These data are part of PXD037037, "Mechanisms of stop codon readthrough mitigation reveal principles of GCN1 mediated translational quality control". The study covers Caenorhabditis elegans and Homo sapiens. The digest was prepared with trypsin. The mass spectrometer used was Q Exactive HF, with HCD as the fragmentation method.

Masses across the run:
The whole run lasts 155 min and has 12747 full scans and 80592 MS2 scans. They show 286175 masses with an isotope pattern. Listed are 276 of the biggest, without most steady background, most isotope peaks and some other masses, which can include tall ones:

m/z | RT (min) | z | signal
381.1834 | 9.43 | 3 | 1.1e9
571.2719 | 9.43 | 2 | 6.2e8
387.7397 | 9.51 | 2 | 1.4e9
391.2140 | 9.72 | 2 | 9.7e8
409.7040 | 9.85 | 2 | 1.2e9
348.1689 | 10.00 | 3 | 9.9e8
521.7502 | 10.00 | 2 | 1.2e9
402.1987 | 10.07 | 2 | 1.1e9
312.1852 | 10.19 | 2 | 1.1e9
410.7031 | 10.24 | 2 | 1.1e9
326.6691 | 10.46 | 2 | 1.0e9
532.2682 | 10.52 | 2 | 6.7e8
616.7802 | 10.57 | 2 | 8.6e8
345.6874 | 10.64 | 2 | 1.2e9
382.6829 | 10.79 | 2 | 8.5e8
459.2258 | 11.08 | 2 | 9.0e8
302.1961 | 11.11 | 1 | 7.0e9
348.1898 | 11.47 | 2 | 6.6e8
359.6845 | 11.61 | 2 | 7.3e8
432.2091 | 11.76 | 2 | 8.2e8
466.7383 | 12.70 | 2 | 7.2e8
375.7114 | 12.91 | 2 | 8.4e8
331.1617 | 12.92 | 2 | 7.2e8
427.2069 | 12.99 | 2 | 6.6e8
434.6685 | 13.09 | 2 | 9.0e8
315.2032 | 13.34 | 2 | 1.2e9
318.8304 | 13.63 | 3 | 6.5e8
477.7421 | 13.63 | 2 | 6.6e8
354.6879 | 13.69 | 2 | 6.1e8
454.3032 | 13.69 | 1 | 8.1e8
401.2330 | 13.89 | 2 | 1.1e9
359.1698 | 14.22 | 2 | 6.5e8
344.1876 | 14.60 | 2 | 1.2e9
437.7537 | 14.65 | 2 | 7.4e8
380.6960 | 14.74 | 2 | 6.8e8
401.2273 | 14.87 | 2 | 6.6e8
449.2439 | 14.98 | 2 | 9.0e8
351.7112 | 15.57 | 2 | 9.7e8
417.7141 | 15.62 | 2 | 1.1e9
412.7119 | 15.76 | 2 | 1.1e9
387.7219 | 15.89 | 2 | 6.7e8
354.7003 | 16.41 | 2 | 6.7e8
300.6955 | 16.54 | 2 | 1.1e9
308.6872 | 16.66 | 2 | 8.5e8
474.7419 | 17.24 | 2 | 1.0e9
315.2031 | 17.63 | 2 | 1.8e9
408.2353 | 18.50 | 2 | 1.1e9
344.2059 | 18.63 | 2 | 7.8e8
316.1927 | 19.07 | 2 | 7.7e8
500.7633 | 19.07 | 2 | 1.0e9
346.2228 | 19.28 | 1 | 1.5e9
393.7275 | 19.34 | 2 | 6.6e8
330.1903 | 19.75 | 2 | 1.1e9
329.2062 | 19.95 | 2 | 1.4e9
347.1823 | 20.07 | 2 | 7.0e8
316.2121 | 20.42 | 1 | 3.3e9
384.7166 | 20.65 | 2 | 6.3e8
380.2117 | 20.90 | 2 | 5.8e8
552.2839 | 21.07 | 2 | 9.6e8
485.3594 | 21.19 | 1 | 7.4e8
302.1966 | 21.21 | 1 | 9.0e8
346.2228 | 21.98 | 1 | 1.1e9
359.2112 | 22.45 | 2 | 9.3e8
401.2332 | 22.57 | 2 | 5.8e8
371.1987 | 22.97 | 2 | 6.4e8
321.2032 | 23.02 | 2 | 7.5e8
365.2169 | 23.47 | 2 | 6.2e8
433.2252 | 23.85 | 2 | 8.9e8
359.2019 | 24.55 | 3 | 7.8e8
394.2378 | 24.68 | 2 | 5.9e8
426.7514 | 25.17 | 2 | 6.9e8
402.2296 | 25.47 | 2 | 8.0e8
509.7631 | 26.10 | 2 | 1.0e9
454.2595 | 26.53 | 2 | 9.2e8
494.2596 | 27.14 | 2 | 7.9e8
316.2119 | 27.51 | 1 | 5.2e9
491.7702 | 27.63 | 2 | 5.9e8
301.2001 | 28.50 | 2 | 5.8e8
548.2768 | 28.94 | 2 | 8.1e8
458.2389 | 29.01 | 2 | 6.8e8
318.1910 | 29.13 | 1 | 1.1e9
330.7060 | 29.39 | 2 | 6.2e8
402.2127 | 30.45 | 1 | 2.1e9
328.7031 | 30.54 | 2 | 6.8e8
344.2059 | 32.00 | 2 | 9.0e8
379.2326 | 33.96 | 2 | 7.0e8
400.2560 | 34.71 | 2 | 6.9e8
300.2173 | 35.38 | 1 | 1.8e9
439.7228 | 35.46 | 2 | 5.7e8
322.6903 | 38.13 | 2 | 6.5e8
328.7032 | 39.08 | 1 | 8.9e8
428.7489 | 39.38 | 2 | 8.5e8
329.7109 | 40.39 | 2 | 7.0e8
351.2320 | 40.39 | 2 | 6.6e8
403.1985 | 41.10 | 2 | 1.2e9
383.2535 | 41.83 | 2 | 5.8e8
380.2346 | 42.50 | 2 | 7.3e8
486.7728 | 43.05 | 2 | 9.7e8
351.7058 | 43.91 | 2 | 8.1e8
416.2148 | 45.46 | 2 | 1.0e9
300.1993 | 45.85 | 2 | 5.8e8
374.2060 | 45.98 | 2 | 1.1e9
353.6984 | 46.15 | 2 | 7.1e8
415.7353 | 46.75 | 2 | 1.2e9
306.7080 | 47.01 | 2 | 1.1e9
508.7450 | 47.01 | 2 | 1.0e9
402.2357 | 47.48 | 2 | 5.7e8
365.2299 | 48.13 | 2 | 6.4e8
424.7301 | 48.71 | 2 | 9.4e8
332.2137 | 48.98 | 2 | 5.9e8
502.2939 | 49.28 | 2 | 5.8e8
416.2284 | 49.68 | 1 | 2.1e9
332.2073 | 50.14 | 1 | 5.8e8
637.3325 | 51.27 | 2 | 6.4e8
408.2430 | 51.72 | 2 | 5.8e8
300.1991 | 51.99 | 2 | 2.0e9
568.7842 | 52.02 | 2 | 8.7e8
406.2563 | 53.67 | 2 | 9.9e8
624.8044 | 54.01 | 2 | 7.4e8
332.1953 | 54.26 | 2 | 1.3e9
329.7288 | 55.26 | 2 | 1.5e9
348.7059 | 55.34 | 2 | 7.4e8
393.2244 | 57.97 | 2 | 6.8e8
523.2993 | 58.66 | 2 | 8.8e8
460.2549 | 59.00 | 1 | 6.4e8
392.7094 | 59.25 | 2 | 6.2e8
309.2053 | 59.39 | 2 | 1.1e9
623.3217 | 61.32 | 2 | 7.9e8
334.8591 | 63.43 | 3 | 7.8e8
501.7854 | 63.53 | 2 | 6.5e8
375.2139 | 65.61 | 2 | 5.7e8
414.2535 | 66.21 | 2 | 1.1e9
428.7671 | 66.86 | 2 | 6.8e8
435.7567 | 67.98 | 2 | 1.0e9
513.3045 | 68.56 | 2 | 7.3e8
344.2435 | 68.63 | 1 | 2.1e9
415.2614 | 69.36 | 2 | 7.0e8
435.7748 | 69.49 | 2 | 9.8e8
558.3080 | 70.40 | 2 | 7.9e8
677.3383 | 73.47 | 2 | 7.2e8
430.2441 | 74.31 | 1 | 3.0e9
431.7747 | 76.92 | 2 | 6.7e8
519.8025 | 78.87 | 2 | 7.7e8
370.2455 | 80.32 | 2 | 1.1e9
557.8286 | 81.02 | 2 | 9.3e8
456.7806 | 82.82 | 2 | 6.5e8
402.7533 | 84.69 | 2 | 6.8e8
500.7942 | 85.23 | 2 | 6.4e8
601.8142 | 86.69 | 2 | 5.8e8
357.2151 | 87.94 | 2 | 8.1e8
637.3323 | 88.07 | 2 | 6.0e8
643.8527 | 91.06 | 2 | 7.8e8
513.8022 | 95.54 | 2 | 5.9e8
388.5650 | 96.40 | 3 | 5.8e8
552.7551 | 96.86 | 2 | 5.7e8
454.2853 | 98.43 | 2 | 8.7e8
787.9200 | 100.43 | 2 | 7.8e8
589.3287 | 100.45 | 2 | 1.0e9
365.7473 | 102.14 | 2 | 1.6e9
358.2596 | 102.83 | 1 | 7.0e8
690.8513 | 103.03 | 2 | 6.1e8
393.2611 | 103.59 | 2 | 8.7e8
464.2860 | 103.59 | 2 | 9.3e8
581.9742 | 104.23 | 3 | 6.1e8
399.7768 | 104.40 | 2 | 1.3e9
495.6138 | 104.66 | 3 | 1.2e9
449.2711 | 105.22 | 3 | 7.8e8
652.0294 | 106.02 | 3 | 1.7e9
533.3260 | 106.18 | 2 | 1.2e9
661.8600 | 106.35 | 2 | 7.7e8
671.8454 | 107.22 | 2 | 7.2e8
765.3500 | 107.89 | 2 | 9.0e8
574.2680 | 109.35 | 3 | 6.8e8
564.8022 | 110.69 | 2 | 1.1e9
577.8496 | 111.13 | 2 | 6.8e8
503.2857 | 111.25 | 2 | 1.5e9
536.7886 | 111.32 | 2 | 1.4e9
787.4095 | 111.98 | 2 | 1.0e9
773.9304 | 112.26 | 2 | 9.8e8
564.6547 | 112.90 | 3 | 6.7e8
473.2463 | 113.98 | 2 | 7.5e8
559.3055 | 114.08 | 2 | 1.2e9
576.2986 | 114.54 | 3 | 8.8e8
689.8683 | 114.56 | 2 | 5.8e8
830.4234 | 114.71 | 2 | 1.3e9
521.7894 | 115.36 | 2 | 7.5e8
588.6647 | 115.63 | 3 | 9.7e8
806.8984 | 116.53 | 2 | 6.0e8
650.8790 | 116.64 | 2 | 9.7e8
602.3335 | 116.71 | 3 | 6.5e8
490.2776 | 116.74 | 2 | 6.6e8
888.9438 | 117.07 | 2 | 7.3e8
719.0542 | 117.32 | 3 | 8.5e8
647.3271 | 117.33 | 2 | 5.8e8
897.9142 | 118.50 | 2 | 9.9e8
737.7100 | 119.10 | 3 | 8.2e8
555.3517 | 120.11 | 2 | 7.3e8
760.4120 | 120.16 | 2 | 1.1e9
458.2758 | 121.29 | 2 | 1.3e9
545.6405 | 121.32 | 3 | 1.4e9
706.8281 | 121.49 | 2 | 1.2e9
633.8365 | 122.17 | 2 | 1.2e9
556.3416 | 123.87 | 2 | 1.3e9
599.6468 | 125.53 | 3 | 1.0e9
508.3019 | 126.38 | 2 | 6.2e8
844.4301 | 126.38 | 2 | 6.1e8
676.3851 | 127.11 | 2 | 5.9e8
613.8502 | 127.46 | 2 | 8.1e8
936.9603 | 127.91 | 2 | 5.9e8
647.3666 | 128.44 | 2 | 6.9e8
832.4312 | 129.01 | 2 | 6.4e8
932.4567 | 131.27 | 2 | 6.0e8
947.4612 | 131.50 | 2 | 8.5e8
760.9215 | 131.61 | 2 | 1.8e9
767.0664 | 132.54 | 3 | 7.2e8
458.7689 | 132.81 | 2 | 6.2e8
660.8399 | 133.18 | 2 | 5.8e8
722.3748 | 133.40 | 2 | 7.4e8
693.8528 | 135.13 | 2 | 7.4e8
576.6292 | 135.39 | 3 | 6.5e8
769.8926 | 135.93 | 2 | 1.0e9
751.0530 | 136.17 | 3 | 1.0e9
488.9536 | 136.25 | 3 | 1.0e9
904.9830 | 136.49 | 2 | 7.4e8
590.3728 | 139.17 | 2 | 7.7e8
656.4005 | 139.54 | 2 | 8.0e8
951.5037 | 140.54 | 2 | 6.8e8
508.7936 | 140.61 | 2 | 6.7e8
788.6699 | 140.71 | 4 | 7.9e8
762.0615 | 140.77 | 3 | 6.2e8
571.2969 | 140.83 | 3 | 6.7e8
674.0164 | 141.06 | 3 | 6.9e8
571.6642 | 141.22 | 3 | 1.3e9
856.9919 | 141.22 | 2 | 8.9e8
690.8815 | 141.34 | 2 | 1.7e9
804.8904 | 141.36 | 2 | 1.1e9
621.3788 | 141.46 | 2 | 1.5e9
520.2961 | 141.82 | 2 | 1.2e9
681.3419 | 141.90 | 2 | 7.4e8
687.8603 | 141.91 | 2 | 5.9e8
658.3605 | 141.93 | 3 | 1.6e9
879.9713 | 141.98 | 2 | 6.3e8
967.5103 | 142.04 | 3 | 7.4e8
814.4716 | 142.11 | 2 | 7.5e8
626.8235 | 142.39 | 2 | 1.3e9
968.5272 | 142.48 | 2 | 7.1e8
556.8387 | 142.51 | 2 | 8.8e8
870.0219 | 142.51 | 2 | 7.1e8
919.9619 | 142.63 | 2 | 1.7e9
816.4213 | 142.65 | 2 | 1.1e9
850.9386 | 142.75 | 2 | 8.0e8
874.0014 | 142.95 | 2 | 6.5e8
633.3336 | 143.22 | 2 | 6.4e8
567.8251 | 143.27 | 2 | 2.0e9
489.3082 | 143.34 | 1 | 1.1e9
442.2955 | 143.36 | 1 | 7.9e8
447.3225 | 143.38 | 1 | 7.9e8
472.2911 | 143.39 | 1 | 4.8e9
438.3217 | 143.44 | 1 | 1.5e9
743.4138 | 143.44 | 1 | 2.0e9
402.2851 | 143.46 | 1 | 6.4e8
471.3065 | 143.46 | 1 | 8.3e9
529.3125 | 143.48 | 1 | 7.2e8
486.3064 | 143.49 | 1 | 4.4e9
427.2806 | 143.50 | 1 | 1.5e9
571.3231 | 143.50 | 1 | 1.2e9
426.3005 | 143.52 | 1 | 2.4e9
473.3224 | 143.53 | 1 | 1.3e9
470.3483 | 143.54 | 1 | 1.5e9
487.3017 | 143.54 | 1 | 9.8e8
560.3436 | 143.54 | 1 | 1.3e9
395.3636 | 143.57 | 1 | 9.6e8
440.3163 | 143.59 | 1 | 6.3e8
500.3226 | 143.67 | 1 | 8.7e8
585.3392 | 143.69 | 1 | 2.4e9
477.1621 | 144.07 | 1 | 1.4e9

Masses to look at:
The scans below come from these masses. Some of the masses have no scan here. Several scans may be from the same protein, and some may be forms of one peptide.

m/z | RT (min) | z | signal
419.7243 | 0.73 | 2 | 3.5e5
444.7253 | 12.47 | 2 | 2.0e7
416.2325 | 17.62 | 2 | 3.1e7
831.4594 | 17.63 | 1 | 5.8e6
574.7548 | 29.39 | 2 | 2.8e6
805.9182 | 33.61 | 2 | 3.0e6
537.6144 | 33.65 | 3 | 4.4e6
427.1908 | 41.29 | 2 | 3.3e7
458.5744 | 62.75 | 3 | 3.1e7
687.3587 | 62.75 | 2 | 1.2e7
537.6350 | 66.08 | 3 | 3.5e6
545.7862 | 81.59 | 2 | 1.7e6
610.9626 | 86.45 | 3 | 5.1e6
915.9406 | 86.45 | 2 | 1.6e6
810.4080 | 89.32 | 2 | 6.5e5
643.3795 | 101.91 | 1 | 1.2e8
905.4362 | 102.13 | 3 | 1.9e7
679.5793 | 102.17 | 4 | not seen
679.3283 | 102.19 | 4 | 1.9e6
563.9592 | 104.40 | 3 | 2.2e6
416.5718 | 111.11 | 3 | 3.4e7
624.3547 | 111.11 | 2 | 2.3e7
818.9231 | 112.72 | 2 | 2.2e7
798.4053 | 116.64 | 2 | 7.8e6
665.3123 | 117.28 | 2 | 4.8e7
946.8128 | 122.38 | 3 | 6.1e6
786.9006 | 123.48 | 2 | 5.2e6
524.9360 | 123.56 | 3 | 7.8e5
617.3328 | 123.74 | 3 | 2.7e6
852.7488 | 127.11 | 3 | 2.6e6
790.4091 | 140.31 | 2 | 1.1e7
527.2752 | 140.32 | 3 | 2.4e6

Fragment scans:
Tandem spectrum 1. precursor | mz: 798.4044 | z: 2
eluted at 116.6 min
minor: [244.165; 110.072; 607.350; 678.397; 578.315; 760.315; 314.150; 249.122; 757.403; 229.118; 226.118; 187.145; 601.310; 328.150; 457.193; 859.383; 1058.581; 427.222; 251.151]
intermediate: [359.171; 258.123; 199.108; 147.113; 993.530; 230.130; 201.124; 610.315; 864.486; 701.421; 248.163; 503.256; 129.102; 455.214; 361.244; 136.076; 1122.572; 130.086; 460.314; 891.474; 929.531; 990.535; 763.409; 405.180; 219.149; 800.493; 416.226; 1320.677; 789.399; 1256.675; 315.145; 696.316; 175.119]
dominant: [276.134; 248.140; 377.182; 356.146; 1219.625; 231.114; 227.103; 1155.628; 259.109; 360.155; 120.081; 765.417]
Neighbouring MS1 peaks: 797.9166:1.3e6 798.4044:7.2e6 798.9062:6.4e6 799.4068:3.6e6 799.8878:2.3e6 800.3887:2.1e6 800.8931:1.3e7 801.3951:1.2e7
Interpretation: QFTPEEVSAM(+15.99)VLTK
Assignment confidence: high
Fragment assignments: 120.081 [imm(F)]; 129.102 [y1-H2O]; 130.086 [y1-NH3]; 147.113 [y1]; 199.108 [int(TP)]; 201.124 [int(EV-CO)]; 227.103 [int(PE)]; 229.118 [int(EV)]; 231.114 [int(FT-H2O)]; 248.140 [a2]; 248.163 [y2]; 249.122 [int(FT)]; 258.123 [b2-H2O]; 259.109 [b2-NH3]; 276.134 [b2]; 328.150 [int(TPE)]; 356.146 [int(PEE)]; 359.171 [b3-H2O]; 360.155 [b3-NH3]; 361.244 [y3]; 377.182 [b3]; 405.180 [int(VSAM(+15.99))]; 455.214 [int(PEEV)]; 457.193 [int(TPEE)]; 460.314 [y4]; 578.315 [y11-CH4SO 2+]; 601.310 [y11-H2O 2+]; 607.350 [y5]; 610.315 [y11 2+]; 701.421 [y7-CH4SO]; 765.417 [y7]; 789.399 [precursor-H2O 2+]; 800.493 [y8-CH4SO]; 864.486 [y8]; 929.531 [y9-CH4SO]; 993.530 [y9]; 1122.572 [y10]; 1155.628 [y11-CH4SO]; 1219.625 [y11]; 1256.675 [y12-CH4SO]; 1320.677 [y12]
Another precursor seems to contribute: VFQTEVQFISPSGR [z=2] - 175.119 [y1]; 416.226 [y4]; 503.256 [y5]; 763.409 [y7]; 891.474 [y8]; 990.535 [y9]

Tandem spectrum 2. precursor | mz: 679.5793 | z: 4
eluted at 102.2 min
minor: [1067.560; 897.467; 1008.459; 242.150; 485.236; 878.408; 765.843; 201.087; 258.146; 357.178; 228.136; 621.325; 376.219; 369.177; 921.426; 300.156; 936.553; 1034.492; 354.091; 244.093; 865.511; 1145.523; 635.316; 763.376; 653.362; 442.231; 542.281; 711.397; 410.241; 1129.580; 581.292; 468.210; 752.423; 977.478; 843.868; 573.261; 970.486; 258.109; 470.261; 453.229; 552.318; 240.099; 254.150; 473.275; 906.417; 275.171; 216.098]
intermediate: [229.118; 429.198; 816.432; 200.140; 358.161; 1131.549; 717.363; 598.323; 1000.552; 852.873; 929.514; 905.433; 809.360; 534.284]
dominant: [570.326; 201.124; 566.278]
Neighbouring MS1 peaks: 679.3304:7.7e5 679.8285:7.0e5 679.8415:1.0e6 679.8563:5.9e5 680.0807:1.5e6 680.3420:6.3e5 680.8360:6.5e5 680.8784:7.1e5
Interpretation: LQQDIIADISSGAEQHSGQDSGTTQK as its M+1 isotope
Assignment confidence: high
Fragment assignments: 216.098 [int(SGA)]; 240.099 [int(GAE-H2O)]; 242.150 [b2]; 258.109 [int(GAE)]; 258.146 [y2-NH3]; 275.171 [y2]; 300.156 [int(IAD)]; 357.178 [int(QDI)]; 376.219 [y3]; 468.210 [y13 3+]; 470.261 [int(QDII)]; 485.236 [b4]; 534.284 [y5]; 570.326 [a5]; 573.261 [y11 2+]; 581.292 [b5-NH3]; 598.323 [b5]; 621.325 [y6]; 711.397 [b6]; 765.843 [y15 2+]; 809.360 [y16 2+]; 843.868 [y17-H2O 2+]; 852.873 [y17 2+]; 897.467 [b8]; 905.433 [precursor 3+]; 921.426 [y9]; 1008.459 [y10]; 1145.523 [y11]

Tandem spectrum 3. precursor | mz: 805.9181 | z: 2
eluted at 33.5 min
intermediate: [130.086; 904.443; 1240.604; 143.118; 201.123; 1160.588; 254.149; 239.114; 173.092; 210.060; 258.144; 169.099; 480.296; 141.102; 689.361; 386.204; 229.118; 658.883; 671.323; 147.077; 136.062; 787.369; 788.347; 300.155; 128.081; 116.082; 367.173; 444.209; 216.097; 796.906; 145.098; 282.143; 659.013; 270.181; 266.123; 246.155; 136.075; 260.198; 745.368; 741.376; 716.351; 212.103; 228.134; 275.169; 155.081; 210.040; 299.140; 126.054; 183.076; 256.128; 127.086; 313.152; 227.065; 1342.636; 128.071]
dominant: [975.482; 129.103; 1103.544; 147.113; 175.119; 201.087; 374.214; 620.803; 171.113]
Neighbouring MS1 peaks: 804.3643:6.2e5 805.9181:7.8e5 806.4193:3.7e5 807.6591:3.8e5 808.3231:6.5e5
Interpretation: AVVTHQASQSIDQAR
Assignment confidence: high
Fragment assignments: 143.118 [a2]; 171.113 [b2]; 175.119 [y1]; 246.155 [y2]; 270.181 [b3]; 367.173 [int(THQ)]; 374.214 [y3]; 444.209 [y8-NH3 2+]; 620.803 [y11 2+]; 671.323 [y12 2+]; 689.361 [y6]; 796.906 [precursor-H2O 2+]; 904.443 [y8]; 975.482 [y9]; 1103.544 [y10]; 1240.604 [y11]

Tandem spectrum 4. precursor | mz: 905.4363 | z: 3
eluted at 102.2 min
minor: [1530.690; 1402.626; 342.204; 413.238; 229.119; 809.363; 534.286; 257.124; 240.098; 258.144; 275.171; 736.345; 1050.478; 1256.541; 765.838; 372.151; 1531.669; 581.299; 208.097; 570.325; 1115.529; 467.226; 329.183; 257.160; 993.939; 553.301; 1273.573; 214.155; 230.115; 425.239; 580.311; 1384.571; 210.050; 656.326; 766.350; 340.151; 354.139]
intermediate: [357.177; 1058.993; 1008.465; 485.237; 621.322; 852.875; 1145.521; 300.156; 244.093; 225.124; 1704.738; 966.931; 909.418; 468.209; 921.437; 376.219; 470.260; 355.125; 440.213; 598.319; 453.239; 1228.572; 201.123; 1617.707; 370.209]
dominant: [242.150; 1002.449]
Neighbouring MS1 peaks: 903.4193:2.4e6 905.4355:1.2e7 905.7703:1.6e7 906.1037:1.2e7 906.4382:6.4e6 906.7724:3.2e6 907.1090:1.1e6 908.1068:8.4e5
Interpretation: LQQDIIADISSGAEQHSGQDSGTTQK
Assignment confidence: high
Fragment assignments: 201.123 [int(IS)]; 214.155 [a2]; 225.124 [b2-NH3]; 229.119 [int(DI)]; 230.115 [int(TQ)]; 242.150 [b2]; 244.093 [int(QD)]; 257.124 [int(QQ)]; 257.160 [y2-H2O]; 258.144 [y2-NH3]; 275.171 [y2]; 300.156 [int(IAD)]; 342.204 [int(DII)]; 357.177 [int(QDI)]; 370.209 [b3]; 372.151 [int(QQD)]; 376.219 [y3]; 413.238 [int(DIIA)]; 467.226 [b4-H2O]; 468.209 [b4-NH3]; 470.260 [int(QDII)]; 485.237 [b4]; 534.286 [y5]; 570.325 [a5]; 580.311 [b5-H2O]; 581.299 [b5-NH3]; 598.319 [b5]; 621.322 [y6]; 736.345 [y7]; 765.838 [y15 2+]; 809.363 [y16 2+]; 852.875 [y17 2+]; 909.418 [y18 2+]; 921.437 [y9]; 966.931 [y19 2+]; 993.939 [y20-NH3 2+]; 1002.449 [y20 2+]; 1008.465 [y10]; 1050.478 [y21-NH3 2+]; 1058.993 [y21 2+]; 1115.529 [y22 2+]; 1145.521 [y11]; 1228.572 [y24-NH3 2+]; 1256.541 [y12-NH3]; 1273.573 [y12]; 1402.626 [y13]; 1530.690 [y15]; 1617.707 [y16]; 1704.738 [y17]

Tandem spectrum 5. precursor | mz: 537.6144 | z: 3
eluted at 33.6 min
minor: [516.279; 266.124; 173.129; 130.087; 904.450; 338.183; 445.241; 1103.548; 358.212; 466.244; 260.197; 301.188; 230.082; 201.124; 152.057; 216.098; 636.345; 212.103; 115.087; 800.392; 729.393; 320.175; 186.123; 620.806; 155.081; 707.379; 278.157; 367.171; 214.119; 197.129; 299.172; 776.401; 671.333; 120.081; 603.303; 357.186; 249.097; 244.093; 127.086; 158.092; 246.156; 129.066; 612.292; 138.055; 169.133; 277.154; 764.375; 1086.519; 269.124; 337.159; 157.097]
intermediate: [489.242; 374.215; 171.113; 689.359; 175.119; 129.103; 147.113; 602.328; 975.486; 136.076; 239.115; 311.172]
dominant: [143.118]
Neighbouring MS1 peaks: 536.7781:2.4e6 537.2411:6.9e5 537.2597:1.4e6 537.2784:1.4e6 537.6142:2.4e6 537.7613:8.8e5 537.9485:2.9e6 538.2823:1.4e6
The same neutral mass as scan 3, in a different charge state and at about the same time. Recurring here: scan 3's y2, y3, y6, y8, y9, y10, y11 2+ and y12 2+.
Interpretation: AVVTHQASQSIDQAR
Assignment confidence: high
Fragment assignments: 143.118 [a2]; 158.092 [y1-NH3]; 171.113 [b2]; 173.129 [int(VT-CO)]; 175.119 [y1]; 201.124 [int(VT)]; 216.098 [int(SQ)]; 239.115 [int(TH)]; 244.093 [int(DQ)]; 246.156 [y2]; 266.124 [int(HQ)]; 320.175 [int(VTH-H2O)]; 337.159 [int(HQA)]; 338.183 [int(VTH)]; 357.186 [y3-NH3]; 367.171 [int(THQ)]; 374.215 [y3]; 466.244 [int(VTHQ)]; 489.242 [y4]; 602.328 [y5]; 612.292 [y11-NH3 2+]; 620.806 [y11 2+]; 636.345 [b6]; 671.333 [y12 2+]; 689.359 [y6]; 707.379 [b7]; 776.401 [b8-H2O]; 800.392 [y7-NH3]; 904.450 [y8]; 975.486 [y9]; 1086.519 [y10-NH3]; 1103.548 [y10]

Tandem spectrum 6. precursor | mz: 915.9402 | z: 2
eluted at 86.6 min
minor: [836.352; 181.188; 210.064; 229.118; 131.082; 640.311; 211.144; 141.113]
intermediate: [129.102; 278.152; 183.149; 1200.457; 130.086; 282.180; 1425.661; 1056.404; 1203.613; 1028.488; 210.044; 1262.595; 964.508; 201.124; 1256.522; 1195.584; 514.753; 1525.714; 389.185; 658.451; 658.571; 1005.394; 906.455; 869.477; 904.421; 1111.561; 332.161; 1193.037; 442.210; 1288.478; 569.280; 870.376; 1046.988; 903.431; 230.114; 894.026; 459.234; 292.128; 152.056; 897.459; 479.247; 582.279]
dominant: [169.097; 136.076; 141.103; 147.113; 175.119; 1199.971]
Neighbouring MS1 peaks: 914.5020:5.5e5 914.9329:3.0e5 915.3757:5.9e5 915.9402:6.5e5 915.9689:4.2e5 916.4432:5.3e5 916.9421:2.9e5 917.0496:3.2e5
Interpretation: VESRNELEAYAYQMK
Assignment confidence: high
Fragment assignments: 129.102 [y1-H2O]; 130.086 [y1-NH3]; 136.076 [imm(Y)]; 147.113 [y1]; 201.124 [a2]; 229.118 [b2]; 278.152 [y2]; 389.185 [y3-NH3]; 514.753 [b9 2+]; 569.280 [y4]; 640.311 [y5]; 1028.488 [b9]; 1262.595 [b11]; 1425.661 [b12]

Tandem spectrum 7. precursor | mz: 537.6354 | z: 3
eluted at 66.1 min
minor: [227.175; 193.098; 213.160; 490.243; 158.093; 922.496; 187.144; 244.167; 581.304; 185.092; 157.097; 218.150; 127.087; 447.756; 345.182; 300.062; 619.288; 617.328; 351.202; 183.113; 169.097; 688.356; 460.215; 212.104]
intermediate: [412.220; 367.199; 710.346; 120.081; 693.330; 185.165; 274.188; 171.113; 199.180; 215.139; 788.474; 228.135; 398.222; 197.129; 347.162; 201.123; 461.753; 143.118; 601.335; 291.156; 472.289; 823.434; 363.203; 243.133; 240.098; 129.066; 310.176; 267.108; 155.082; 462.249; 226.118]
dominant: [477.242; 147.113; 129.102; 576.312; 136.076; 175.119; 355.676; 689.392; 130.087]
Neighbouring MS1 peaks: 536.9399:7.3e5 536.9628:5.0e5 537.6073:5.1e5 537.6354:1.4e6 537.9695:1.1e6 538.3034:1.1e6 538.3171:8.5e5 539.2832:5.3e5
Interpretation: KTDVHEIVLVGGSTR
Assignment confidence: high
Fragment assignments: 158.093 [y1-NH3]; 175.119 [y1]; 291.156 [b5 2+]; 345.182 [b3]; 347.162 [b6-NH3 2+]; 355.676 [b6 2+]; 363.203 [y3]; 412.220 [b7 2+]; 460.215 [y5-NH3]; 461.753 [b8 2+]; 477.242 [y5]; 576.312 [y6]; 581.304 [b5]; 689.392 [y7]; 693.330 [b6-NH3]; 710.346 [b6]; 788.474 [y8]; 823.434 [b7]; 922.496 [b8]

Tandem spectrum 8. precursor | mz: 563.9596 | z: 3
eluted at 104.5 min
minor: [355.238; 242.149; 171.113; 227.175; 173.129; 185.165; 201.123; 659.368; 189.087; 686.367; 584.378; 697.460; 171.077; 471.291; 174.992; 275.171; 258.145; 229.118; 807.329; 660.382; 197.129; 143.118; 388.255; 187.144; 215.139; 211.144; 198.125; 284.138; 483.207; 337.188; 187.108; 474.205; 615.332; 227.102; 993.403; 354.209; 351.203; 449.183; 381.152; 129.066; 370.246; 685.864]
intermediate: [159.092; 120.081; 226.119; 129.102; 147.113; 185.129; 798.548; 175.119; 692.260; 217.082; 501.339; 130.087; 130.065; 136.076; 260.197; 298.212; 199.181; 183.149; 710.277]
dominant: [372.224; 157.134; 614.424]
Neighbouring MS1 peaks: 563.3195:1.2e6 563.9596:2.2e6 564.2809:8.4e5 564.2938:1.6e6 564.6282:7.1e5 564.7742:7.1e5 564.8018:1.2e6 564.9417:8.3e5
Interpretation: EAEHQDPWLLVPQK
Assignment confidence: high
Fragment assignments: 129.102 [y1-H2O]; 130.087 [y1-NH3]; 147.113 [y1]; 159.092 [imm(W)]; 258.145 [y2-NH3]; 275.171 [y2]; 372.224 [y3]; 381.152 [int(HQD)]; 449.183 [b4-H2O]; 471.291 [y4]; 584.378 [y5]; 692.260 [b6-H2O]; 697.460 [y6]; 710.277 [b6]; 807.329 [b7]; 993.403 [b8]

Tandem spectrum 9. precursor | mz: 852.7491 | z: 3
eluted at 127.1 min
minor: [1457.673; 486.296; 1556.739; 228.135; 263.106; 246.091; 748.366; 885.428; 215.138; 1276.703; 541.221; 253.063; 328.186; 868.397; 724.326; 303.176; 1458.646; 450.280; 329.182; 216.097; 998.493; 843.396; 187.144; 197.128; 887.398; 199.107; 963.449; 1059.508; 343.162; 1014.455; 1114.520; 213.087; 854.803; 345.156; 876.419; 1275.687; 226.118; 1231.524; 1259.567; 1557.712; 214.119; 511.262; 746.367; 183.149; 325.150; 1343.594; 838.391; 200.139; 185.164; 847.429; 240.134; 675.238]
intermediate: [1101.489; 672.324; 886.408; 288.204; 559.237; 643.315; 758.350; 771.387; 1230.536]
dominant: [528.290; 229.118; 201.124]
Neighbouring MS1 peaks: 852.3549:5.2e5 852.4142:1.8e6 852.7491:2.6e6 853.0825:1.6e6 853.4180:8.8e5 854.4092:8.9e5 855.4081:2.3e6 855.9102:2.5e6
Interpretation: DLVPGSTSEIVNLESQQDDPQQR as its M+1 isotope
Assignment confidence: high
Fragment assignments: 197.128 [int(VP)]; 200.139 [int(NL-CO)]; 201.124 [a2]; 213.087 [int(DP)]; 214.119 [int(VN)]; 216.097 [int(SQ)]; 226.118 [int(PQ)]; 228.135 [int(NL)]; 229.118 [b2]; 303.176 [y2]; 328.186 [b3]; 343.162 [int(PGST)]; 511.262 [y4-NH3]; 528.290 [y4]; 559.237 [int(PGSTSE)]; 643.315 [y5]; 672.324 [y11 2+]; 758.350 [y6]; 868.397 [b9-H2O]; 886.408 [b9]; 1014.455 [y8]; 1101.489 [y9]; 1114.520 [y20 2+]; 1230.536 [y10]; 1343.594 [y11]; 1457.673 [y12]; 1556.739 [y13]

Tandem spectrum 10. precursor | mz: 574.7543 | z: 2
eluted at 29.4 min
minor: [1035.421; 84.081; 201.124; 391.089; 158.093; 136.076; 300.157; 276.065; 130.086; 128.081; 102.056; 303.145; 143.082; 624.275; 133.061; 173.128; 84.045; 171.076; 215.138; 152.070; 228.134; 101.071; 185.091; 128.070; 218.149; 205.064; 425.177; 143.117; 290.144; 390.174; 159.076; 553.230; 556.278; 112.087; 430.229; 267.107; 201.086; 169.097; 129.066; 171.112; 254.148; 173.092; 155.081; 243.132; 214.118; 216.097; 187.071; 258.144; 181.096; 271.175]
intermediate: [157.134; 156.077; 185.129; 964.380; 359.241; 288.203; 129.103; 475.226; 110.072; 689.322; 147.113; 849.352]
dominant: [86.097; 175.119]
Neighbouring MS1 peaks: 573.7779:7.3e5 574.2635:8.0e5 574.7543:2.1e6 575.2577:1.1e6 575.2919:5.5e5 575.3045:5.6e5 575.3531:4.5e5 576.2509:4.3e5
Interpretation: LADC(+57.02)DVGQDR
Assignment confidence: high
Fragment assignments: 84.045 [imm(Q-NH3)]; 86.097 [imm(L/I)]; 101.071 [imm(Q)]; 112.087 [imm(R-NH3)]; 157.134 [a2]; 158.093 [y1-NH3]; 159.076 [int(AD-CO)]; 175.119 [y1]; 185.129 [b2]; 187.071 [int(AD)]; 276.065 [int(DC(+57.02))]; 290.144 [y2]; 300.157 [b3]; 391.089 [int(DC(+57.02)D)]; 425.177 [y7 2+]; 475.226 [y4]; 689.322 [y6]; 849.352 [y7]; 964.380 [y8]; 1035.421 [y9]

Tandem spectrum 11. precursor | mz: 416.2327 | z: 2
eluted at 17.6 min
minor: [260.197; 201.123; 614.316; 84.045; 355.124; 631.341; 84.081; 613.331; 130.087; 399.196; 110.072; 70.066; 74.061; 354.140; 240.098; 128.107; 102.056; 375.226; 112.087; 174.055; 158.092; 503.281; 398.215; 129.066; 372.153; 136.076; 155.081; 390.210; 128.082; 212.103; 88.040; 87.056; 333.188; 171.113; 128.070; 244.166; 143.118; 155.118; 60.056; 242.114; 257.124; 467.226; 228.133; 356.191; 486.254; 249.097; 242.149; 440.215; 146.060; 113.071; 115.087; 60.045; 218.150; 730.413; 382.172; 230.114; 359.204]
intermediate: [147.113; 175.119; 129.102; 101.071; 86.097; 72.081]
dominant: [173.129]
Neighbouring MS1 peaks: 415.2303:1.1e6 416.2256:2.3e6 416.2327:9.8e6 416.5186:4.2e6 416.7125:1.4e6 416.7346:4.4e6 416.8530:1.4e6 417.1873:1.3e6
Interpretation: TVQQDIK
Assignment confidence: high
Fragment assignments: 72.081 [imm(V)]; 74.061 [a1]; 84.045 [imm(Q-NH3)]; 84.081 [imm(K-NH3)]; 86.097 [imm(L/I)]; 88.040 [imm(D)]; 101.071 [imm(Q)]; 129.102 [y1-H2O]; 130.087 [y1-NH3]; 147.113 [y1]; 173.129 [a2]; 201.123 [b2]; 228.133 [int(VQ)]; 257.124 [int(QQ)]; 260.197 [y2]; 356.191 [int(VQQ)]; 372.153 [int(QQD)]; 375.226 [y3]; 440.215 [b4-NH3]; 486.254 [y4-NH3]; 503.281 [y4]; 613.331 [y5-H2O]; 614.316 [y5-NH3]; 631.341 [y5]; 730.413 [y6]

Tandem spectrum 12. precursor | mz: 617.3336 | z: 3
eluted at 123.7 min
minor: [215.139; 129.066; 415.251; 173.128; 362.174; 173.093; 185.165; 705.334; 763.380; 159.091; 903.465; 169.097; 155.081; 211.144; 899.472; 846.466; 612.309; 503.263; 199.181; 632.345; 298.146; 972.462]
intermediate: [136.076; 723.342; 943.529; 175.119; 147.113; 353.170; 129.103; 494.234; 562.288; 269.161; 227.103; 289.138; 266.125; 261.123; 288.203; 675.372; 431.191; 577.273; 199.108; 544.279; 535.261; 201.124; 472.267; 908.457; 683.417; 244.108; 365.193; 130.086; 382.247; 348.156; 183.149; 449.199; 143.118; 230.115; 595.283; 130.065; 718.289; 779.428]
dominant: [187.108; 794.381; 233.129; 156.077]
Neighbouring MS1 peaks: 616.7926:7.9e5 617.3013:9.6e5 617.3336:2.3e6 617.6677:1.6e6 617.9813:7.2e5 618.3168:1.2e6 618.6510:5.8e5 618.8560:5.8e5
Interpretation: HQVETQALPYSTIILH
Assignment confidence: high
Fragment assignments: 136.076 [imm(Y)]; 156.077 [y1]; 266.125 [b2]; 269.161 [y2]; 289.138 [b5-H2O 2+]; 298.146 [b5 2+]; 348.156 [int(PYS)]; 353.170 [b6-H2O 2+]; 362.174 [b6 2+]; 365.193 [b3]; 382.247 [y3]; 472.267 [y8 2+]; 494.234 [b4]; 562.288 [int(PYSTI)]; 577.273 [b5-H2O]; 595.283 [b5]; 675.372 [int(PYSTII)]; 683.417 [y6]; 705.334 [b6-H2O]; 723.342 [b6]; 794.381 [b7]; 846.466 [y7]; 943.529 [y8]

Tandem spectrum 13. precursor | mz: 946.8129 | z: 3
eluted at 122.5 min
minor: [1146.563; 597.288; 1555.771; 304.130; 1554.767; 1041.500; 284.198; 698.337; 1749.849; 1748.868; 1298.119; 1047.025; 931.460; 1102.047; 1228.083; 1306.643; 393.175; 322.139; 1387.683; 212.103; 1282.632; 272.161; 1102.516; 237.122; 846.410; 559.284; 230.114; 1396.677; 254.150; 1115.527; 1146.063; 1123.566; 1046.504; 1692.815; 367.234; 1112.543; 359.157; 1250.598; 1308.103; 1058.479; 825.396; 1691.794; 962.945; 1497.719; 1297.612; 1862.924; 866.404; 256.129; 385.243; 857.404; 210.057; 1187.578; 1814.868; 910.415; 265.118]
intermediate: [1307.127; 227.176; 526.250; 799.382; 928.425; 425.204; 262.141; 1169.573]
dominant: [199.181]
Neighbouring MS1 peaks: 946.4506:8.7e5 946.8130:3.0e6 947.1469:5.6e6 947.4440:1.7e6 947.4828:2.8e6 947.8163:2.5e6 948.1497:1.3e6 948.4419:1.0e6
Interpretation: IIGTYAQTELGHGTNLGAIETTATYDK
Assignment confidence: high
Fragment assignments: 199.181 [a2]; 212.103 [int(QT-H2O)]; 227.176 [b2]; 230.114 [int(QT)]; 237.122 [int(TY-CO)]; 254.150 [int(IGT-H2O)]; 262.141 [y2]; 265.118 [int(TY)]; 272.161 [int(IGT)]; 284.198 [b3]; 304.130 [int(GTY-H2O)]; 322.139 [int(GTY)]; 359.157 [int(QTE)]; 367.234 [b4-H2O]; 385.243 [b4]; 393.175 [int(GTYA)]; 425.204 [y3]; 526.250 [y4]; 597.288 [y5]; 698.337 [y6]; 799.382 [y7]; 846.410 [y16 2+]; 866.404 [y17-NH3 2+]; 910.415 [y8-H2O]; 928.425 [y8]; 931.460 [y18 2+]; 1041.500 [y9]; 1046.504 [y20 2+]; 1102.047 [y21-NH3 2+]; 1112.543 [y10]; 1146.063 [y22 2+]; 1146.563 [y22 2+ 13C]; 1169.573 [y11]; 1282.632 [y12]; 1297.612 [y25-H2O 2+]; 1298.119 [y25-NH3 2+]; 1306.643 [y25 2+]; 1396.677 [y13]; 1497.719 [y14]; 1554.767 [y15]; 1555.771 [y15 13C]; 1691.794 [y16]; 1748.868 [y17]

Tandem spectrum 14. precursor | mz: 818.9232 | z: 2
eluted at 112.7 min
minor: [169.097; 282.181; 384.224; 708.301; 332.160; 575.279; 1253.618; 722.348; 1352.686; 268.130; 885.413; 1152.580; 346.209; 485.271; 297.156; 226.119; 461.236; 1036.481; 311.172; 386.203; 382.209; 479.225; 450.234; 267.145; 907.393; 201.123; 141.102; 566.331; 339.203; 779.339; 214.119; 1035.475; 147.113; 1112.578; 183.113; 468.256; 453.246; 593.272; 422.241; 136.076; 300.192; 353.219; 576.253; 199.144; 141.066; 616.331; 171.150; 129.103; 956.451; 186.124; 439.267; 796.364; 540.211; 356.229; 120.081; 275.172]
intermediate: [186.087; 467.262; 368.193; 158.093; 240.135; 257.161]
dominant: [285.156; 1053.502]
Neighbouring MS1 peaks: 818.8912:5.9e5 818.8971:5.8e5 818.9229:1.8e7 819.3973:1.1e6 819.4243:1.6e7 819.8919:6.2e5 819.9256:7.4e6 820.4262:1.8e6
Interpretation: NAVVTVPAYFNDAQK
Assignment confidence: high
Fragment assignments: 120.081 [imm(F)]; 129.103 [y1-H2O]; 136.076 [imm(Y)]; 141.102 [int(PA-CO)]; 147.113 [y1]; 158.093 [a2]; 169.097 [int(PA)]; 171.150 [int(VV-CO)]; 183.113 [int(VT-H2O)]; 186.087 [b2]; 199.144 [int(VV)]; 201.123 [int(VT)]; 257.161 [a3]; 267.145 [b3-H2O]; 268.130 [b3-NH3]; 275.172 [y2]; 282.181 [int(VVT-H2O)]; 285.156 [b3]; 300.192 [int(VVT)]; 332.160 [int(PAY)]; 346.209 [y3]; 356.229 [a4]; 384.224 [b4]; 461.236 [y4]; 467.262 [b5-H2O]; 485.271 [b5]; 540.211 [int(YFND)]; 566.331 [b6-H2O]; 575.279 [y5]; 593.272 [int(PAYFN)]; 708.301 [int(PAYFND)]; 722.348 [y6]; 885.413 [y7]; 956.451 [y8]; 1036.481 [y9-NH3]; 1053.502 [y9]; 1152.580 [y10]; 1253.618 [y11]; 1352.686 [y12]

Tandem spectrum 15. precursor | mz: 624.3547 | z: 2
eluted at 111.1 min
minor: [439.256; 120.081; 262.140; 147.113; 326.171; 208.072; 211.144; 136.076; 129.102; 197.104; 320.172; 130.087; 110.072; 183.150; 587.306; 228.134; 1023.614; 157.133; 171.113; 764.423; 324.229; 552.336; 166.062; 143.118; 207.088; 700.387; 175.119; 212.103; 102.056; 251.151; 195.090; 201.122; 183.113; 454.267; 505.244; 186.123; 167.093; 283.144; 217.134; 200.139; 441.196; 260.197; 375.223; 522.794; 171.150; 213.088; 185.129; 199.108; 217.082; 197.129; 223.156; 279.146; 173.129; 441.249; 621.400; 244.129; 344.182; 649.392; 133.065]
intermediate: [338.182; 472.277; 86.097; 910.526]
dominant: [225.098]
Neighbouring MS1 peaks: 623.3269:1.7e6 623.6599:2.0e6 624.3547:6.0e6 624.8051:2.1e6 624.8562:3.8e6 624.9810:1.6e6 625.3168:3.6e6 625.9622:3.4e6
Interpretation: SHLPLIDPLDK
Assignment confidence: high
Fragment assignments: 86.097 [imm(L/I)]; 110.072 [imm(H)]; 129.102 [y1-H2O]; 130.087 [y1-NH3]; 147.113 [y1]; 183.150 [int(LP-CO)]; 197.104 [a2]; 207.088 [b2-H2O]; 211.144 [int(LP)]; 213.088 [int(DP)]; 223.156 [int(HL-CO)]; 225.098 [b2]; 244.129 [y2-H2O]; 251.151 [int(HL)]; 262.140 [y2]; 320.172 [b3-H2O]; 324.229 [int(LPL)]; 326.171 [int(IDP)]; 338.182 [b3]; 375.223 [y3]; 439.256 [int(PLID)]; 441.196 [int(DPLD)]; 454.267 [y4-H2O]; 472.277 [y4]; 587.306 [y5]; 649.392 [int(PLIDPL)]; 700.387 [y6]; 910.526 [y8]; 1023.614 [y9]

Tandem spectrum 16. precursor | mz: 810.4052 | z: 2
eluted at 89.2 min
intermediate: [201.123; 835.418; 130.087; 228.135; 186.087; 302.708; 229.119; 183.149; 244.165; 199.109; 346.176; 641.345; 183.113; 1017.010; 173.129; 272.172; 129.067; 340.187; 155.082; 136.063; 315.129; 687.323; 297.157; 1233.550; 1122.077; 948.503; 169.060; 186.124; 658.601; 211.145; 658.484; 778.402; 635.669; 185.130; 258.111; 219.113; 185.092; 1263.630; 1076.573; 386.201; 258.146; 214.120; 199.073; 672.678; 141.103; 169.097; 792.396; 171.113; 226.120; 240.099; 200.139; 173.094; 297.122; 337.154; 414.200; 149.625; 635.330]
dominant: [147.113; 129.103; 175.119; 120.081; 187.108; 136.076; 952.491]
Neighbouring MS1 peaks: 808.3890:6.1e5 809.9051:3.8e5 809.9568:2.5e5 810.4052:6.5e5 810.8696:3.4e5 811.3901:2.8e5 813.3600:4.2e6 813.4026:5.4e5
Interpretation: VEQGEQLGHAFTFR as its M+1 isotope
Assignment confidence: high
Fragment assignments: 120.081 [imm(F)]; 175.119 [y1]; 201.123 [a2]; 229.119 [b2]; 297.122 [int(EQG-H2O)]; 315.129 [int(EQG)]; 386.201 [a4]; 414.200 [b4]; 641.345 [y5]; 778.402 [y6]; 835.418 [y7]; 948.503 [y8]; 1076.573 [y9]

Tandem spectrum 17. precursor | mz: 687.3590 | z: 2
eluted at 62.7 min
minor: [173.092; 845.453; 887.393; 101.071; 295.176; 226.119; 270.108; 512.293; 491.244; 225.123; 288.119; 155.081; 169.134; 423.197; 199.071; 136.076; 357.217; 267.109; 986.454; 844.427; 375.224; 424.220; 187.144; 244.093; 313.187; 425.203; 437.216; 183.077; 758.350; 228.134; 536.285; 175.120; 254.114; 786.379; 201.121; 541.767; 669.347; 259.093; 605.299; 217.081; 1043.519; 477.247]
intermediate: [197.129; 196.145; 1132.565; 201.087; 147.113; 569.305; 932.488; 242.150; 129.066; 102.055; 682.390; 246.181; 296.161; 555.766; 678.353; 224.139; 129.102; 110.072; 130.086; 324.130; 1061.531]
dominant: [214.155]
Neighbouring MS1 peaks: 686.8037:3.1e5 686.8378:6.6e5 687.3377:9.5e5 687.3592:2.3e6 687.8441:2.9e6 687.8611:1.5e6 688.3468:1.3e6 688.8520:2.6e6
Interpretation: QIAESYLGHEVK
Assignment confidence: high
Fragment assignments: 101.071 [a1]; 102.055 [imm(E)]; 110.072 [imm(H)]; 129.102 [y1-H2O]; 130.086 [y1-NH3]; 136.076 [imm(Y)]; 147.113 [y1]; 173.092 [int(AE-CO)]; 183.077 [int(AE-H2O)]; 199.071 [int(ES-H2O)]; 201.087 [int(AE)]; 214.155 [a2]; 217.081 [int(ES)]; 224.139 [b2-H2O]; 225.123 [b2-NH3]; 242.150 [b2]; 246.181 [y2]; 267.109 [int(HE)]; 270.108 [int(AES-H2O)]; 288.119 [int(AES)]; 295.176 [b3-H2O]; 296.161 [b3-NH3]; 313.187 [b3]; 324.130 [int(GHE)]; 357.217 [y3-H2O]; 375.224 [y3]; 423.197 [int(GHEV)]; 424.220 [b4-H2O]; 425.203 [b4-NH3]; 437.216 [int(LGHE)]; 491.244 [b9-H2O 2+]; 555.766 [b10-H2O 2+]; 569.305 [y5]; 605.299 [b11-H2O 2+]; 678.353 [precursor-H2O 2+]; 682.390 [y6]; 844.427 [b8-H2O]; 845.453 [y7]; 932.488 [y8]; 1043.519 [y9-H2O]; 1061.531 [y9]; 1132.565 [y10]

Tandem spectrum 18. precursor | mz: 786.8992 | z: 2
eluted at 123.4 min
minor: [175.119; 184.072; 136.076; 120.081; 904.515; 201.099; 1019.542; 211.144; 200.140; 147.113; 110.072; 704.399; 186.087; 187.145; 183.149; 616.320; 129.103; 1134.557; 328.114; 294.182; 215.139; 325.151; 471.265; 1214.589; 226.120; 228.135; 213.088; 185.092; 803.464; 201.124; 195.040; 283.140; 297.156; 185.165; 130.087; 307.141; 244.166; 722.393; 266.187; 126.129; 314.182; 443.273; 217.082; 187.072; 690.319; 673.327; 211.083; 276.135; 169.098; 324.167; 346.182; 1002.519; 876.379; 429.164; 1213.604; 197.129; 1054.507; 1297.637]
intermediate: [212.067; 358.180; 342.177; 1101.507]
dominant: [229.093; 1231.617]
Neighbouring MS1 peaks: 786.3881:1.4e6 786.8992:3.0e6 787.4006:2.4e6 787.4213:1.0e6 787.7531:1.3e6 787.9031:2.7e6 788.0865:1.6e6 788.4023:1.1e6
Interpretation: NNIPDDTVSSLLER
Assignment confidence: high
Fragment assignments: 175.119 [y1]; 183.149 [int(IP-CO)]; 185.092 [int(PD-CO)]; 200.140 [int(NI-CO)]; 201.099 [a2]; 201.124 [int(TV)]; 211.083 [b2-H2O]; 211.144 [int(IP)]; 212.067 [b2-NH3]; 213.088 [int(PD)]; 217.082 [int(DT)]; 228.135 [int(NI)]; 229.093 [b2]; 314.182 [a3]; 324.167 [b3-H2O]; 325.151 [b3-NH3]; 328.114 [int(PDD)]; 342.177 [b3]; 429.164 [int(PDDT)]; 616.320 [y11 2+]; 704.399 [y6]; 803.464 [y7]; 904.515 [y8]; 1002.519 [y9-NH3]; 1019.542 [y9]; 1134.557 [y10]; 1213.604 [y11-H2O]; 1214.589 [y11-NH3]; 1231.617 [y11]

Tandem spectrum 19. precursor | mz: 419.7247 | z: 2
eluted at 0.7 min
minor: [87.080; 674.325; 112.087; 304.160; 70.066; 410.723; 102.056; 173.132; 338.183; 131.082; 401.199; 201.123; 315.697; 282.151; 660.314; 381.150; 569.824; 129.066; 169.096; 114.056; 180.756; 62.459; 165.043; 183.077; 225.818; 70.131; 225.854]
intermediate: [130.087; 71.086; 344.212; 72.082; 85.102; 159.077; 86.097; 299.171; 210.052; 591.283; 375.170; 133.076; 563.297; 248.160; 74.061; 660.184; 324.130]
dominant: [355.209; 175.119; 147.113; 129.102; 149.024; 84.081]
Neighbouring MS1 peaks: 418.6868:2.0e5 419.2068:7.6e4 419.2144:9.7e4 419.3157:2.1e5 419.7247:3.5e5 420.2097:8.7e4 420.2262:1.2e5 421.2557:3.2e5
Interpretation: no peptide assigned

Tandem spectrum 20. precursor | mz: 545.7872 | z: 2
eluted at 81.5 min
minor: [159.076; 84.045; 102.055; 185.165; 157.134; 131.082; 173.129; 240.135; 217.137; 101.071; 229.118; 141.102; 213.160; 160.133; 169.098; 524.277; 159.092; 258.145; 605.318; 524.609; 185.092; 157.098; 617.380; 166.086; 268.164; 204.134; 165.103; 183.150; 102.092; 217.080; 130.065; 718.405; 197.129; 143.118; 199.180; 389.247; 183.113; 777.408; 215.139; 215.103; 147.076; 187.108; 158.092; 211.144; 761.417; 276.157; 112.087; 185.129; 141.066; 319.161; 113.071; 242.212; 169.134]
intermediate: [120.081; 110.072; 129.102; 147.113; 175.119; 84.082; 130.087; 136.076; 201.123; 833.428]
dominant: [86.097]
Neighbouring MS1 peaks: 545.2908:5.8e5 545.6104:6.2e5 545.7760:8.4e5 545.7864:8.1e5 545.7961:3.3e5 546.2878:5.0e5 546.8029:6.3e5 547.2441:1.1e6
Interpretation: GTVDISELEK
Assignment confidence: high
Fragment assignments: 84.045 [imm(E-H2O)]; 84.082 [imm(K-NH3)]; 86.097 [imm(L/I)]; 102.055 [imm(E)]; 129.102 [y1-H2O]; 130.087 [y1-NH3]; 131.082 [a2]; 141.066 [b2-H2O]; 147.113 [y1]; 159.076 [b2]; 240.135 [b3-H2O]; 258.145 [b3]; 276.157 [y2]; 605.318 [y5]; 718.405 [y6]; 833.428 [y7]

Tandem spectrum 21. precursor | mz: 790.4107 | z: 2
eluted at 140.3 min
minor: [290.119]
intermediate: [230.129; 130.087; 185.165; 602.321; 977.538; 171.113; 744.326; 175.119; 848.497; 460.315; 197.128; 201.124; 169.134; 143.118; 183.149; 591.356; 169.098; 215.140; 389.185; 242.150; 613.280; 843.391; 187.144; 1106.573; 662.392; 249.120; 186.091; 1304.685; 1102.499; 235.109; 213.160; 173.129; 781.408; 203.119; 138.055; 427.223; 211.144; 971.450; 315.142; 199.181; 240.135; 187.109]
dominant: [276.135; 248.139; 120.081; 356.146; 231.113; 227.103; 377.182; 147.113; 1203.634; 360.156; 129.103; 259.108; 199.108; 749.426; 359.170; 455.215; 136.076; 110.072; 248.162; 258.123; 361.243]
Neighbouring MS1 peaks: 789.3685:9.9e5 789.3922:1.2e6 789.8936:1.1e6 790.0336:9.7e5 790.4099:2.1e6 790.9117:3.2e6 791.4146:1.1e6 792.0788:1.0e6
Against scan 1, the neutral mass is about 15.99 Da lighter. Shared peaks include scan 1's b2, b3, y1, y2, y3 and y4. Moved by the same mass: scan 1's y5 to 591.356, y7 to 749.426, y8 to 848.497, y9 to 977.538, y10 to 1106.573.
Interpretation: QFTPEEVSAMVLTK
Assignment confidence: high
Fragment assignments: 120.081 [imm(F)]; 129.103 [y1-H2O]; 130.087 [y1-NH3]; 147.113 [y1]; 169.098 [int(VS-H2O)]; 171.113 [int(TP-CO)]; 185.165 [int(VL-CO)]; 187.109 [int(VS)]; 187.144 [int(LT-CO)]; 197.128 [int(LT-H2O)]; 199.108 [int(TP)]; 213.160 [int(VL)]; 215.140 [int(LT)]; 227.103 [int(PE)]; 248.139 [a2]; 248.162 [y2]; 258.123 [b2-H2O]; 259.108 [b2-NH3]; 276.135 [b2]; 290.119 [int(SAM)]; 356.146 [int(PEE)]; 359.170 [b3-H2O]; 360.156 [b3-NH3]; 361.243 [y3]; 377.182 [b3]; 389.185 [int(VSAM)]; 455.215 [int(PEEV)]; 460.315 [y4]; 591.356 [y5]; 602.321 [y11 2+]; 662.392 [y6]; 749.426 [y7]; 781.408 [precursor-H2O 2+]; 848.497 [y8]; 971.450 [b9-H2O]; 977.538 [y9]; 1102.499 [b10-H2O]; 1106.573 [y10]; 1203.634 [y11]; 1304.685 [y12]

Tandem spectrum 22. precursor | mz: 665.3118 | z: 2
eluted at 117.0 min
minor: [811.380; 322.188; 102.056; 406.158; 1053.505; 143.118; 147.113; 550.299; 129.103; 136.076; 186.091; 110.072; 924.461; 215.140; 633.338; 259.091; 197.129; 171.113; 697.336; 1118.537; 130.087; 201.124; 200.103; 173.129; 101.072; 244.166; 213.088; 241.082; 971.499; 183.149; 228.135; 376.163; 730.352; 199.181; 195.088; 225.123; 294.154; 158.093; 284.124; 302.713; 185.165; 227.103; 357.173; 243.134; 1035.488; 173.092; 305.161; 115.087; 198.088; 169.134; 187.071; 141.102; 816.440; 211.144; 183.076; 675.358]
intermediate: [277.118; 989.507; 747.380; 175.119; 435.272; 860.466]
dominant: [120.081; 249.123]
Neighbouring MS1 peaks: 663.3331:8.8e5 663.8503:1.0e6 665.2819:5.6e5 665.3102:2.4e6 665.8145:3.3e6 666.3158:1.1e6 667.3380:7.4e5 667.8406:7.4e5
Interpretation: FEELNM(+15.99)DLFR
Assignment confidence: high
Fragment assignments: 102.056 [imm(E)]; 120.081 [imm(F)]; 158.093 [y1-NH3]; 175.119 [y1]; 215.140 [int(EL-CO)]; 225.123 [int(EL-H2O)]; 228.135 [int(LN)]; 241.082 [int(EE-H2O)]; 243.134 [int(EL)]; 249.123 [a2]; 259.091 [int(EE)]; 277.118 [b2]; 305.161 [y2-NH3]; 322.188 [y2]; 406.158 [b3]; 435.272 [y3]; 550.299 [y4]; 633.338 [y5-CH4SO]; 697.336 [y5]; 747.380 [y6-CH4SO]; 811.380 [y6]; 860.466 [y7-CH4SO]; 924.461 [y7]; 989.507 [y8-CH4SO]; 1035.488 [y8-H2O]; 1053.505 [y8]

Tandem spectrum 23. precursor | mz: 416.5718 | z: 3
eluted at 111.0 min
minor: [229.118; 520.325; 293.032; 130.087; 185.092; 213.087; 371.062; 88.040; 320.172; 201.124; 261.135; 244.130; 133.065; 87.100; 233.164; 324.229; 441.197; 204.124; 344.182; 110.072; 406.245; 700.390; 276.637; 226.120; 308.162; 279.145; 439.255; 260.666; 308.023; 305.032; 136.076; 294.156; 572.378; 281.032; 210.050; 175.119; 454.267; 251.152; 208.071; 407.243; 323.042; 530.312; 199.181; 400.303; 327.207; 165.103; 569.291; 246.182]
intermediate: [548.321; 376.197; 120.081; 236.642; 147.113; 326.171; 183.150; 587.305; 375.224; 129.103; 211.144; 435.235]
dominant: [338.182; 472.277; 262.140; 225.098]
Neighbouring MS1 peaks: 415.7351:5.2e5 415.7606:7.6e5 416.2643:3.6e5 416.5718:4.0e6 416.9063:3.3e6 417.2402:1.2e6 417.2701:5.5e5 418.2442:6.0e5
Same neutral mass as scan 15, in a different charge state and at about the same time. The peaks in common include that scan's b2, b3, y1, y2, y3, y4, y5 and y6.
Interpretation: SHLPLIDPLDK
Assignment confidence: high
Fragment assignments: 88.040 [imm(D)]; 110.072 [imm(H)]; 129.103 [y1-H2O]; 130.087 [y1-NH3]; 147.113 [y1]; 183.150 [int(LP-CO)]; 185.092 [int(DP-CO)]; 201.124 [int(ID-CO)]; 211.144 [int(LP)]; 213.087 [int(DP)]; 225.098 [b2]; 229.118 [int(ID)]; 236.642 [y4 2+]; 244.130 [y2-H2O]; 251.152 [int(HL)]; 262.140 [y2]; 294.156 [y5 2+]; 320.172 [b3-H2O]; 324.229 [int(LPL)]; 326.171 [int(IDP)]; 338.182 [b3]; 375.224 [y3]; 407.243 [y7 2+]; 435.235 [b4]; 439.255 [int(PLID)]; 441.197 [int(DPLD)]; 454.267 [y4-H2O]; 472.277 [y4]; 520.325 [a5]; 530.312 [b5-H2O]; 548.321 [b5]; 569.291 [y5-H2O]; 587.305 [y5]; 700.390 [y6]

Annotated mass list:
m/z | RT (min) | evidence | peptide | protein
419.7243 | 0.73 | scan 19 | unknown | -
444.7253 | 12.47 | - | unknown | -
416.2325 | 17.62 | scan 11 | TVQQDIK | hsp-4
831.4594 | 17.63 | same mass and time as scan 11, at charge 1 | TVQQDIK | hsp-4
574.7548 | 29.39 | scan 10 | LADC(+57.02)DVGQDR | rde-12
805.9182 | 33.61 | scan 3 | AVVTHQASQSIDQAR | acox-1.5
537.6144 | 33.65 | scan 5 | AVVTHQASQSIDQAR | acox-1.5
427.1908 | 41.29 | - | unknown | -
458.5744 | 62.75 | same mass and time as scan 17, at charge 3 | QIAESYLGHEVK | hsp-4
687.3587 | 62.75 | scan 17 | QIAESYLGHEVK | hsp-4
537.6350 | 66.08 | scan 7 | KTDVHEIVLVGGSTR | hsp-4
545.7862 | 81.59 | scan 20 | GTVDISELEK | ABC1 atypical kinase-like domain-containing protein (A0A8S4QBT6)
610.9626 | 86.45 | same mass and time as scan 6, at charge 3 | VESRNELEAYAYQMK | hsp-4
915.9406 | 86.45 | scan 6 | VESRNELEAYAYQMK | hsp-4
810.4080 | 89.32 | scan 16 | VEQGEQLGHAFTFR as its M+1 isotope | rpa-1
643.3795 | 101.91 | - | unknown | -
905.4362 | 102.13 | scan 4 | LQQDIIADISSGAEQHSGQDSGTTQK | unc-44
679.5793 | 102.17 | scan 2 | LQQDIIADISSGAEQHSGQDSGTTQK as its M+1 isotope | unc-44
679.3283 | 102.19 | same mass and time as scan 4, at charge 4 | LQQDIIADISSGAEQHSGQDSGTTQK | unc-44
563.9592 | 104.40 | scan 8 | EAEHQDPWLLVPQK | ABC1 atypical kinase-like domain-containing protein (A0A8S4QBT6)
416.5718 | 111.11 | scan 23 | SHLPLIDPLDK | gcst-1
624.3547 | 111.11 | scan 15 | SHLPLIDPLDK | gcst-1
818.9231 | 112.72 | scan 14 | NAVVTVPAYFNDAQK | hsp-4
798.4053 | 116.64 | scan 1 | QFTPEEVSAM(+15.99)VLTK | hsp-4
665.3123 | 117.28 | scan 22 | FEELNM(+15.99)DLFR | hsp-4 (or a close relative)
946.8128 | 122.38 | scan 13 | IIGTYAQTELGHGTNLGAIETTATYDK | acox-1.5
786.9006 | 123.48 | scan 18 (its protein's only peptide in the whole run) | NNIPDDTVSSLLER | sqv-1 (rests on one peptide)
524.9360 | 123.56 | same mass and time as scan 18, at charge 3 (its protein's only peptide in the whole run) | NNIPDDTVSSLLER | sqv-1 (rests on one peptide)
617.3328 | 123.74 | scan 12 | HQVETQALPYSTIILH | MPN domain-containing protein (Q93568)
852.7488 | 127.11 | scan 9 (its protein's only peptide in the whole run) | DLVPGSTSEIVNLESQQDDPQQR as its M+1 isotope | sqv-1 (rests on one peptide)
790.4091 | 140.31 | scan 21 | QFTPEEVSAMVLTK | hsp-4
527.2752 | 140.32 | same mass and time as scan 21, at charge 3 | QFTPEEVSAMVLTK | hsp-4

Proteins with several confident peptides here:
- Scans 1, 6, 7, 11, 14, 17, 21 and 22: 7 peptides of Endoplasmic reticulum chaperone BiP homolog (hsp-4, P20163). These scans cover residues 110-116, 141-154, 157-183, 329-338, 355-369 and 561-575 of its 657 residues. 1 of the peptides could also come from a close relative.
- Scans 3, 5 and 13: 2 peptides of Probable acyl-coenzyme A oxidase acox-1.5 (acox-1.5, P34355). These scans cover residues 144-170 and 391-405 of its 659 residues.
- Scans 8 and 20: 2 peptides of ABC1 atypical kinase-like domain-containing protein (CELE_Y32H12A.7, A0A8S4QBT6). These scans cover residues 48-61 and 213-222 of its 582 residues.
- Scans 9 and 18: 2 peptides of UDP-glucuronate decarboxylase (sqv-1, G5EF65). These scans cover residues 71-84 and 388-410 of its 467 residues.